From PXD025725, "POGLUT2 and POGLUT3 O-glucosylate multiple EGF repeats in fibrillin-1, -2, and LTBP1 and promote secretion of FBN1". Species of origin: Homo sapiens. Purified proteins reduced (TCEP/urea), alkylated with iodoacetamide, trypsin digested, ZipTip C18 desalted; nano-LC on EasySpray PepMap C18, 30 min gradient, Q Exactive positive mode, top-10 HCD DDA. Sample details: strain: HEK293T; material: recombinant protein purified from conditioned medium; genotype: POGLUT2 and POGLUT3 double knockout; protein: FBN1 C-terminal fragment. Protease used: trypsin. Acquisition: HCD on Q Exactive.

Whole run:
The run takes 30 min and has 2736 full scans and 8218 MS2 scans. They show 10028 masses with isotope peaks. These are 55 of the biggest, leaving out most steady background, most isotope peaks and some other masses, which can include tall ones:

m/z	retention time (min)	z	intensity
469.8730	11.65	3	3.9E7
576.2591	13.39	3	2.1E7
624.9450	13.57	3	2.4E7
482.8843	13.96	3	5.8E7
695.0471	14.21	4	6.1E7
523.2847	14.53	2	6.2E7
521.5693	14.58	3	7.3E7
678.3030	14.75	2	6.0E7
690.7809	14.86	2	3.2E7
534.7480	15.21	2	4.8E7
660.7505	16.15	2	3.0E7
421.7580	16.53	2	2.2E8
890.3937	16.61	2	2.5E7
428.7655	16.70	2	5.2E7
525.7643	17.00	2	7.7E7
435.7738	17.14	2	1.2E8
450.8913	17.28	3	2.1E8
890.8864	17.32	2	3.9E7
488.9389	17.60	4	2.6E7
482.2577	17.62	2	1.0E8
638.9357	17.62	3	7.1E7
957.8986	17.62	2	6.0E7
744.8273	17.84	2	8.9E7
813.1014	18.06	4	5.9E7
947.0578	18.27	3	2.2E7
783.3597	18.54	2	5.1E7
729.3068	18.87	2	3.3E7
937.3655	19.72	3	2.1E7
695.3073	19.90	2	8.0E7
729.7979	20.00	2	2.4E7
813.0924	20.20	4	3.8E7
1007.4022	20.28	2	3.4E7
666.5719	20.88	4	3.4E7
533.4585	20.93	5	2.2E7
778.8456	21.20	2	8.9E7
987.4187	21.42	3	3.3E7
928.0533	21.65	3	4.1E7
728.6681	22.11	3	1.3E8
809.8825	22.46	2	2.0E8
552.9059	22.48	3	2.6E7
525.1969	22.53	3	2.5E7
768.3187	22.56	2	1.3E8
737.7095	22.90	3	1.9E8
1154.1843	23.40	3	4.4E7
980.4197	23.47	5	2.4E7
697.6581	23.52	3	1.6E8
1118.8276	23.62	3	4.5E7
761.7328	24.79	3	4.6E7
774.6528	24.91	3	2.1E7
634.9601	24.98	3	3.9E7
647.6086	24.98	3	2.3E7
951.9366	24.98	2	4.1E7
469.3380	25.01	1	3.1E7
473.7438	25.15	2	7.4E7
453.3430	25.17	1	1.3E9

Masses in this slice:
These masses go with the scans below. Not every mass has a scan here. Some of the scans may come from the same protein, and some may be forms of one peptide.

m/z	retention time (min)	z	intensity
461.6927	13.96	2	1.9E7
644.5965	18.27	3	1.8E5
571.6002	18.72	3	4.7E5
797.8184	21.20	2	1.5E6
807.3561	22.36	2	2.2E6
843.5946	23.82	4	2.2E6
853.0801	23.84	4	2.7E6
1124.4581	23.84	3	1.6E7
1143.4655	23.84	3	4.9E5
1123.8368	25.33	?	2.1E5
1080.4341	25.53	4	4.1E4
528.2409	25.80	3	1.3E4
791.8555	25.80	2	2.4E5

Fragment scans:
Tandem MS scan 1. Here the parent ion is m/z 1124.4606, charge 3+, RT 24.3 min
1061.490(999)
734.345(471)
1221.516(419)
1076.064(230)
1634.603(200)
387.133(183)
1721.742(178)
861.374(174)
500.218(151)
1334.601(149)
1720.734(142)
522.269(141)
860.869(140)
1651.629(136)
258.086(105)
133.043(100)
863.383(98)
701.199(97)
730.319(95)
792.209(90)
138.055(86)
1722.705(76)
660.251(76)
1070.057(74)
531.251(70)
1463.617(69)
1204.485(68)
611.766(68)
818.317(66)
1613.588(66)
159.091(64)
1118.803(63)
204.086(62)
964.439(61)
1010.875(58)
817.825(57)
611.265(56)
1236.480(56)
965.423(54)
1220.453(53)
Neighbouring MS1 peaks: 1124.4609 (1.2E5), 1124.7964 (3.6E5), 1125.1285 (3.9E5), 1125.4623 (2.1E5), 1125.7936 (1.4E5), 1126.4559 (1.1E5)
Putative IDs:
1) QEC(+57.02)C(+57.02)C(+57.02)ALKGEGWGDPC(+57.02)ELC(+57.02)PTEPDEAFR - 90%
Peak labels:
* 522.269 = y(4)
* 734.345 = y(6)
* 863.383 = y(7)
* 964.439 = y(8)
* 1061.490 = y(9)
* 531.251 = y(9)(2+)
* 1221.516 = y(10)
* 611.265 = y(10)(2+)
* 1334.601 = y(11)
* 1720.734 = y(14)
* 860.869 = y(14)(2+)
* 1236.480 = b(10)
* 1651.629 = b(14)
* 792.209 = b(6)-NH3
* 1634.603 = b(14)-NH3
* 1010.875 = b(17)-NH3(2+)
* 387.133 = internal-PC(+57.02)E
* 500.218 = internal-PC(+57.02)EL
* 660.251 = internal-PC(+57.02)ELC(+57.02)
* 133.043 = Imm-C(cam)
* 159.091 = Imm-W
* 611.766 = y(10)(2+) 13C
* 861.374 = y(14)(2+) 13C
* 1721.742 = y(14) 13C

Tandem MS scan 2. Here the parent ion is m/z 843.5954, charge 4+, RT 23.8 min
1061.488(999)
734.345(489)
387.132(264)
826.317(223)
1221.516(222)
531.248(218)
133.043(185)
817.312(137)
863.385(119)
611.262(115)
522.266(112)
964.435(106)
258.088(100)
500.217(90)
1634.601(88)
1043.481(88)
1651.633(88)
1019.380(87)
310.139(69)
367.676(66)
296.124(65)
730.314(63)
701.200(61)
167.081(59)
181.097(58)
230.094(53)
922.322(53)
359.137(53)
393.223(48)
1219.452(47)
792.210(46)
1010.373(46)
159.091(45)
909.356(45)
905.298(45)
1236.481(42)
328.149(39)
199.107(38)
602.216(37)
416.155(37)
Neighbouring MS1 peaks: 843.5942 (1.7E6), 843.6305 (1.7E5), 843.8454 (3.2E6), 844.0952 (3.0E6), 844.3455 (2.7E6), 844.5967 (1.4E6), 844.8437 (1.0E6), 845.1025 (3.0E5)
The same neutral mass as scan 1, in a different charge state and at about the same time. Shared peaks include that scan's y(4), y(6), y(7), y(8), y(9), y(9)(2+), y(10) and y(10)(2+).
Putative IDs:
1) QEC(+57.02)C(+57.02)C(+57.02)ALKGEGWGDPC(+57.02)ELC(+57.02)PTEPDEAFR - 90%
Peak labels:
* 393.223 = y(3)
* 522.266 = y(4)
* 734.345 = y(6)
* 367.676 = y(6)(2+)
* 863.385 = y(7)
* 964.435 = y(8)
* 1061.488 = y(9)
* 531.248 = y(9)(2+)
* 1221.516 = y(10)
* 611.262 = y(10)(2+)
* 922.322 = b(7)
* 1236.481 = b(10)
* 1651.633 = b(14)
* 826.317 = b(14)(2+)
* 1019.380 = b(17)(2+)
* 1043.481 = y(9)-H2O
* 792.210 = b(6)-NH3
* 905.298 = b(7)-NH3
* 1219.452 = b(10)-NH3
* 1634.601 = b(14)-NH3
* 817.312 = b(14)-H2O(2+)
* 1010.373 = b(17)-H2O(2+)
* 181.097 = internal-PT-H2O
* 199.107 = internal-PT
* 230.094 = internal-PC(+57.02)-CO
* 258.088 = internal-PC(+57.02)
* 310.139 = internal-PTE-H2O
* 328.149 = internal-PTE
* 359.137 = internal-WGD
* 387.132 = internal-PC(+57.02)E
* 416.155 = internal-GWGD
* 500.217 = internal-PC(+57.02)EL
* 133.043 = Imm-C(cam)
* 159.091 = Imm-W

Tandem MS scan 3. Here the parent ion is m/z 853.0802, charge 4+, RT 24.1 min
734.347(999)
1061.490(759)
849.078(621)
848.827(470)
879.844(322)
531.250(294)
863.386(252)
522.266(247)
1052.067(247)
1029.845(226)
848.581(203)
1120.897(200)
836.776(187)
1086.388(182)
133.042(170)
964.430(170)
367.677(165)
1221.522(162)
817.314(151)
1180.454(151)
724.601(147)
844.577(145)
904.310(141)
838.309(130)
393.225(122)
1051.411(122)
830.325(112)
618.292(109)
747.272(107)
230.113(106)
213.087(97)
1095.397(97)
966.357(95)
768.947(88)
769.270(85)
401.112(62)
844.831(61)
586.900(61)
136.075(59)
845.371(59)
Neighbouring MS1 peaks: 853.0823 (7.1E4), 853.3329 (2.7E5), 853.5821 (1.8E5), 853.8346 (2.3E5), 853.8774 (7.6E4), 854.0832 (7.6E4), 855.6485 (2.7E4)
Putative IDs:
1) QEC(+57.02)C(+57.02)C(+57.02)ALKGEGWGDPC(+57.02)ELC(+57.02)PTEPDEAFR plus a calcium ion in place of two protons (+37.947 Da), site not determined - 40%
Peak labels:
* 393.225 = y(3)
* 522.266 = y(4)
* 734.347 = y(6)
* 367.677 = y(6)(2+)
* 863.386 = y(7)
* 964.430 = y(8)
* 1061.490 = y(9)
* 531.250 = y(9)(2+)
* 1221.522 = y(10)
* 879.844 = y(14)(2+)
* 1180.454 = y(20)(2+)
* 1051.411 = y(26)(3+)
* 845.371 = y(7)-H2O
* 401.112 = b(3)-NH3
* 904.310 = b(7)-H2O
* 817.314 = b(14)-H2O(2+)
* 1029.845 = b(17)-NH3(2+)
* 1086.388 = b(18)-NH3(2+)
* 230.113 = a(2)
* 848.581 = parent-H2O(4+)
* 848.827 = parent-NH3(4+)
* 213.087 = internal-DP
* 133.042 = Imm-C(cam)
* 849.078 = parent-NH3(4+) 13C

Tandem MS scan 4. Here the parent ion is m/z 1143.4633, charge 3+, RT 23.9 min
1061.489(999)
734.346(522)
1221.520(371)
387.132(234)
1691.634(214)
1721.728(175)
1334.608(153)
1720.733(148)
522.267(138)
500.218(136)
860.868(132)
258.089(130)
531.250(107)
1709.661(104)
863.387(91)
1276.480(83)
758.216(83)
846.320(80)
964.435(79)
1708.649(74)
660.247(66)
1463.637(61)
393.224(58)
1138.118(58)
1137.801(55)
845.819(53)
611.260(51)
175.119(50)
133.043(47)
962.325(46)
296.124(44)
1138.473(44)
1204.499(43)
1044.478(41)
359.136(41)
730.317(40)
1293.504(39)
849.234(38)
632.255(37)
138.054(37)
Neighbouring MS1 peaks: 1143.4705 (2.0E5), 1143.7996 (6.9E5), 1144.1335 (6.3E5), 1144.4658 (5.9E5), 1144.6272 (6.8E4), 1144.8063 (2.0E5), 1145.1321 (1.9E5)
Putative IDs:
1) QE(+57.02)C(+57.02)C(+57.02)C(+57.02)ALKGEGWGDPC(+57.02)ELC(+57.02)PTEPDEAFR - 20%
2) (+57.02)-QEC(+57.02)C(+57.02)C(+57.02)ALKGEGWGDPC(+57.02)ELC(+57.02)PTEPDEAFR - 10%
Peak labels under the best match:
* 175.119 = y(1)
* 393.224 = y(3)
* 522.267 = y(4)
* 734.346 = y(6)
* 863.387 = y(7)
* 964.435 = y(8)
* 1061.489 = y(9)
* 531.250 = y(9)(2+)
* 1221.520 = y(10)
* 611.260 = y(10)(2+)
* 1334.608 = y(11)
* 1463.637 = y(12)
* 1720.733 = y(14)
* 860.868 = y(14)(2+)
* 1293.504 = b(10)
* 1708.649 = b(14)
* 1204.499 = y(10)-NH3
* 849.234 = b(6)-NH3
* 962.325 = b(7)-NH3
* 1276.480 = b(10)-NH3
* 1691.634 = b(14)-NH3
* 845.819 = b(14)-H2O(2+)
* 846.320 = b(14)-NH3(2+)
* 258.089 = internal-PC(+57.02)
* 359.136 = internal-WGD
* 387.132 = internal-PC(+57.02)E
* 500.218 = internal-PC(+57.02)EL
* 660.247 = internal-PC(+57.02)ELC(+57.02)
* 133.043 = Imm-C(cam)
* 1709.661 = b(14) 13C
* 1721.728 = y(14) 13C

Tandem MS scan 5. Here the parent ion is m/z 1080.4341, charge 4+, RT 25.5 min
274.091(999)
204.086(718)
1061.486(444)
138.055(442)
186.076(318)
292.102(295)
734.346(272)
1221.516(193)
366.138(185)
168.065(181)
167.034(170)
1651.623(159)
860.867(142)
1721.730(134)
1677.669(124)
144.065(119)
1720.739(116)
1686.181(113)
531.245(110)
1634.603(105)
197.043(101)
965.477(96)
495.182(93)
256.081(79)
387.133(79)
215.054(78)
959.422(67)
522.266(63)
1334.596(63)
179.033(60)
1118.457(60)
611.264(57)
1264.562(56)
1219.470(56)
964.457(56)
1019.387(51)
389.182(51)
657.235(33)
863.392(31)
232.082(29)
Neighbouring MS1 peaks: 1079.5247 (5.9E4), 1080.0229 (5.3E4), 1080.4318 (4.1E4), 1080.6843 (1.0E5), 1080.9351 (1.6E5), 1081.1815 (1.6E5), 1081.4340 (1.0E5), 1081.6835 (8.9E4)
Putative IDs: none found

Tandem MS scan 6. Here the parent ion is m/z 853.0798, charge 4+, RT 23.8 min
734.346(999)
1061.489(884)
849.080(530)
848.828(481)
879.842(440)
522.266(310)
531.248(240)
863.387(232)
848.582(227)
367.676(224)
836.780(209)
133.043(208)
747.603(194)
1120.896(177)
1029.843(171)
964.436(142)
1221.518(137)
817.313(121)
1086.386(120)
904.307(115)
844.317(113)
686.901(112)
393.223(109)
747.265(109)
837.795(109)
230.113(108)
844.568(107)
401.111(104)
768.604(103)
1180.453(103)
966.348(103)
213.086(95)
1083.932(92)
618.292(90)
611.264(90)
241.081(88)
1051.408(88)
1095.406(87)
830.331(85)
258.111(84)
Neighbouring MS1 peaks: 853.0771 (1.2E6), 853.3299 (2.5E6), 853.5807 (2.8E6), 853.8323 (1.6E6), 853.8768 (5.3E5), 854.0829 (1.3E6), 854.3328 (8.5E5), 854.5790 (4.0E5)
Putative IDs:
1) QEC(+57.02)C(+57.02)C(+57.02)ALKGEGWGDPC(+57.02)ELC(+57.02)PTEPDEAFR and a calcium ion in place of two protons (+37.947 Da), position not fixed by the fragments - 40%
Peak labels:
* 393.223 = y(3)
* 522.266 = y(4)
* 734.346 = y(6)
* 367.676 = y(6)(2+)
* 863.387 = y(7)
* 964.436 = y(8)
* 1061.489 = y(9)
* 531.248 = y(9)(2+)
* 1221.518 = y(10)
* 611.264 = y(10)(2+)
* 1180.453 = y(20)(2+)
* 1051.408 = y(26)(3+)
* 258.111 = b(2)
* 241.081 = b(2)-NH3
* 401.111 = b(3)-NH3
* 904.307 = b(7)-H2O
* 836.780 = b(14)-NH3(2+)
* 1029.843 = b(17)-NH3(2+)
* 1086.386 = b(18)-NH3(2+)
* 230.113 = a(2)
* 848.582 = parent-H2O(4+)
* 848.828 = parent-NH3(4+)
* 213.086 = internal-PD
* 133.043 = Imm-C(cam)
* 849.080 = parent-NH3(4+) 13C

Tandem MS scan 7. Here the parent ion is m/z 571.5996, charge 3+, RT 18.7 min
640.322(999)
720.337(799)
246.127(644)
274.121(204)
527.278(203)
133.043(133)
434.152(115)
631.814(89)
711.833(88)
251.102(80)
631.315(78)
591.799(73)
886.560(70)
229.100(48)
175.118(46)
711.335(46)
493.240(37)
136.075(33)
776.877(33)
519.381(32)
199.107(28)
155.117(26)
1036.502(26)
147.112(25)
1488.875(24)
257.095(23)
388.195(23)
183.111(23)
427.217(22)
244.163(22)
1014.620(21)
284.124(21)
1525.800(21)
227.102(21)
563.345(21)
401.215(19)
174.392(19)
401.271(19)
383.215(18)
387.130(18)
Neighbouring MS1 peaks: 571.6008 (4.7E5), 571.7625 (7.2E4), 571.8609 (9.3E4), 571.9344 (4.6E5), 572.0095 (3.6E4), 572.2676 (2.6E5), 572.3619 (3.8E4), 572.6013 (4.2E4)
Putative IDs:
1) C(+57.02)LC(+57.02)PEGFSLSSSGRR - 90%
Peak labels:
* 175.118 = y(1)
* 527.278 = y(10)(2+)
* 591.799 = y(11)(2+)
* 640.322 = y(12)(2+)
* 427.217 = y(12)(3+)
* 720.337 = y(13)(2+)
* 776.877 = y(14)(2+)
* 274.121 = b(2)
* 434.152 = b(3)
* 1036.502 = y(10)-NH3
* 631.814 = y(12)-NH3(2+)
* 711.335 = y(13)-H2O(2+)
* 711.833 = y(13)-NH3(2+)
* 133.043 = a(1)
* 246.127 = a(2)
* 199.107 = internal-PE-CO
* 227.102 = internal-PE
* 284.124 = internal-PEG
* 387.130 = internal-C(+57.02)PE
* 388.195 = internal-SSGR

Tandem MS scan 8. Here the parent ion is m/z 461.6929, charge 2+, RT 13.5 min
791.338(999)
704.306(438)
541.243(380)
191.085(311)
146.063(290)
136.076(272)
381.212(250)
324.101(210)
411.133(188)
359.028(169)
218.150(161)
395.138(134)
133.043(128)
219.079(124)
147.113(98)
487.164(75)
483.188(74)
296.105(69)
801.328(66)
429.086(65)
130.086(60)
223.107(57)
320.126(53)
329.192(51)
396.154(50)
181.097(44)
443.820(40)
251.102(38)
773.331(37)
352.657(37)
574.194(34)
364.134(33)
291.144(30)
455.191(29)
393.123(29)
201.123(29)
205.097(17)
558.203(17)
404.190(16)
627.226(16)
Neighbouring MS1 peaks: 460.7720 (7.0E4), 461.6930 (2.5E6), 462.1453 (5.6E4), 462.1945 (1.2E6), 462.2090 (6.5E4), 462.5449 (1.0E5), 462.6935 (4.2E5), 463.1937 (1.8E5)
Putative IDs:
1) MSYC(+57.02)YAK - 99%
Peak labels:
* 147.113 = y(1)
* 218.150 = y(2)
* 381.212 = y(3)
* 541.243 = y(4)
* 704.306 = y(5)
* 352.657 = y(5)(2+)
* 791.338 = y(6)
* 219.079 = b(2)
* 130.086 = y(1)-NH3
* 201.123 = y(2)-NH3
* 773.331 = y(6)-H2O
* 364.134 = b(3)-H2O
* 191.085 = a(2)
* 223.107 = internal-SY-CO
* 251.102 = internal-SY
* 296.105 = internal-YC(+57.02)-CO
* 324.101 = internal-YC(+57.02)
* 393.123 = internal-SYC(+57.02)-H2O
* 395.138 = internal-C(+57.02)YA
* 411.133 = internal-SYC(+57.02)
* 487.164 = internal-YC(+57.02)Y
* 558.203 = internal-YC(+57.02)YA
* 574.194 = internal-SYC(+57.02)Y
* 133.043 = Imm-C(cam)
* 136.076 = Imm-Y

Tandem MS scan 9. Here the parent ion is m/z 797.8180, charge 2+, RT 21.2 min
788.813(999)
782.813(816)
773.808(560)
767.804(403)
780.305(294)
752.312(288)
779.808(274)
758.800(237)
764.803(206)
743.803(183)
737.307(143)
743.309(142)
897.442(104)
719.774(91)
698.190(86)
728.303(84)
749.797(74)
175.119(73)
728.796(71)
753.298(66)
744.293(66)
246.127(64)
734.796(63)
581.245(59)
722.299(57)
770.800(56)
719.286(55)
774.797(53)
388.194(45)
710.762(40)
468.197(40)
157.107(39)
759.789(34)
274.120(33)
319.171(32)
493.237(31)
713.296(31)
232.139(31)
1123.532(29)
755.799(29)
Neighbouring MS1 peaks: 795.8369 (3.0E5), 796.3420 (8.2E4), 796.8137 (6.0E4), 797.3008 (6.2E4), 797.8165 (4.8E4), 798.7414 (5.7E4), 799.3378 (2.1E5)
Relative to scan 7, this peptide measures about 118.16 Da lighter. Recurring here: scan 7's b(2) and y(1). Shifted by that mass, divided by the ion's charge: scan 7's y(12)(2+) to 581.245 (y(11)(2+) here).
Putative IDs:
1) C(+57.02)LC(+57.02)PEGFSLSSSGR with a calcium ion in place of two protons (+37.947 Da) (unlocalised) - 75%
Peak labels:
* 175.119 = y(1)
* 232.139 = y(2)
* 319.171 = y(3)
* 493.237 = y(5)
* 897.442 = y(9)
* 581.245 = y(11)(2+)
* 274.120 = b(2)
* 698.190 = b(5)
* 157.107 = y(1)-H2O
* 388.194 = y(4)-H2O
* 246.127 = a(2)
* 788.813 = parent-H2O(2+)

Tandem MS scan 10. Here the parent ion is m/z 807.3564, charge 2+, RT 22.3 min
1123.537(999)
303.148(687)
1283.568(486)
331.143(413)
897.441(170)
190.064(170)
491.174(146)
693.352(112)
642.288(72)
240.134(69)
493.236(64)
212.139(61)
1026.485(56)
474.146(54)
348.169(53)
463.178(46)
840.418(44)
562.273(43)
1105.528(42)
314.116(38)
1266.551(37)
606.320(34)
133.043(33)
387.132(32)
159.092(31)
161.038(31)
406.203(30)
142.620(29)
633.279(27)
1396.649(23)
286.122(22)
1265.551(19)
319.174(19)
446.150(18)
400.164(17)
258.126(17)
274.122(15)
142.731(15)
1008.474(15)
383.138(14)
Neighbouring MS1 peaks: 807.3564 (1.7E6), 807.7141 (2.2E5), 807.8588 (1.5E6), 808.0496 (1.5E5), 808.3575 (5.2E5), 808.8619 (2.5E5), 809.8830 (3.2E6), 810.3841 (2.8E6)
Putative IDs:
1) (+57.02)-C(+57.02)LC(+57.02)PEGFSLSSSGR - 65%
Peak labels:
* 319.174 = y(3)
* 406.203 = y(4)
* 493.236 = y(5)
* 606.320 = y(6)
* 693.352 = y(7)
* 840.418 = y(8)
* 897.441 = y(9)
* 1026.485 = y(10)
* 1123.537 = y(11)
* 562.273 = y(11)(2+)
* 1283.568 = y(12)
* 642.288 = y(12)(2+)
* 1396.649 = y(13)
* 331.143 = b(2)
* 491.174 = b(3)
* 1008.474 = y(10)-H2O
* 1105.528 = y(11)-H2O
* 1265.551 = y(12)-H2O
* 1266.551 = y(12)-NH3
* 633.279 = y(12)-H2O(2+)
* 190.064 = a(1)
* 303.148 = a(2)
* 463.178 = a(3)
* 274.122 = internal-LC(+57.02)
* 387.132 = internal-C(+57.02)PE
* 133.043 = Imm-C(cam)

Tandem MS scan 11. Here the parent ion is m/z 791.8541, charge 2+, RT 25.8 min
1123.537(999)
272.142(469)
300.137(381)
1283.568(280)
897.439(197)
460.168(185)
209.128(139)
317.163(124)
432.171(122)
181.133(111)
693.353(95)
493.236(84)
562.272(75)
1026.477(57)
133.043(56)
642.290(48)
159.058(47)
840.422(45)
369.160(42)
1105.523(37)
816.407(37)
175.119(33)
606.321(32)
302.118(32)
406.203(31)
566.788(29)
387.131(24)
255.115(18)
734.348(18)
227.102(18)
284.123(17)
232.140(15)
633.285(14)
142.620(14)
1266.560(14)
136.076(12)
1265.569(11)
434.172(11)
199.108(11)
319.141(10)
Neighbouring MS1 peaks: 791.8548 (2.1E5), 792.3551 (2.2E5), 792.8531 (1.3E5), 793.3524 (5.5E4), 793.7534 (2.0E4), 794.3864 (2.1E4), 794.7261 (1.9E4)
Putative IDs:
1) (+26.02)-C(+57.02)LC(+57.02)PEGFSLSSSGR - 85%
Peak labels:
* 175.119 = y(1)
* 232.140 = y(2)
* 406.203 = y(4)
* 493.236 = y(5)
* 606.321 = y(6)
* 693.353 = y(7)
* 840.422 = y(8)
* 897.439 = y(9)
* 1026.477 = y(10)
* 1123.537 = y(11)
* 562.272 = y(11)(2+)
* 1283.568 = y(12)
* 642.290 = y(12)(2+)
* 300.137 = b(2)
* 460.168 = b(3)
* 1105.523 = y(11)-H2O
* 1265.569 = y(12)-H2O
* 633.285 = y(12)-H2O(2+)
* 159.058 = a(1)
* 272.142 = a(2)
* 432.171 = a(3)
* 199.108 = internal-PE-CO
* 227.102 = internal-PE
* 284.123 = internal-PEG
* 387.131 = internal-C(+57.02)PE
* 133.043 = Imm-C(cam)

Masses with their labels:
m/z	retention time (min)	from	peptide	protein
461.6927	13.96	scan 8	MSYC(+57.02)YAK	FBN1
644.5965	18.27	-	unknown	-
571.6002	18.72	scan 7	C(+57.02)LC(+57.02)PEGFSLSSSGRR	FBN1
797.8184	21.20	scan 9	C(+57.02)LC(+57.02)PEGFSLSSSGR with a calcium ion in place of two protons (+37.947 Da) (unlocalised) (uncertain)	FBN1, if the peptide is right
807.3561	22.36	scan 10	(+57.02)-C(+57.02)LC(+57.02)PEGFSLSSSGR (uncertain)	FBN1, if the peptide is right
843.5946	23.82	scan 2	QEC(+57.02)C(+57.02)C(+57.02)ALKGEGWGDPC(+57.02)ELC(+57.02)PTEPDEAFR	FBN1
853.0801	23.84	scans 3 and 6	QEC(+57.02)C(+57.02)C(+57.02)ALKGEGWGDPC(+57.02)ELC(+57.02)PTEPDEAFR with a calcium ion in place of two protons (+37.947 Da); the site is not settled (only a guess)	FBN1, if the peptide is right
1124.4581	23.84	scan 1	QEC(+57.02)C(+57.02)C(+57.02)ALKGEGWGDPC(+57.02)ELC(+57.02)PTEPDEAFR	FBN1
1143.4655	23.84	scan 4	QE(+57.02)C(+57.02)C(+57.02)C(+57.02)ALKGEGWGDPC(+57.02)ELC(+57.02)PTEPDEAFR (only a guess)	FBN1, if the peptide is right
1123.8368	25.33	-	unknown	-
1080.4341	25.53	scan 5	unknown	-
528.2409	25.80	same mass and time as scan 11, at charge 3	(+26.02)-C(+57.02)LC(+57.02)PEGFSLSSSGR	FBN1
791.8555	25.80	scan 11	(+26.02)-C(+57.02)LC(+57.02)PEGFSLSSSGR	FBN1

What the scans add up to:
- Scans 1, 2, 7, 8 and 11: 4 peptides of Fibrillin-1 (FBN1, P35555). These scans cover residues 2038-2052, 2058-2064 and 2081-2108 of its 2871 residues. Scans 3, 4, 6, 9 and 10 may belong here too.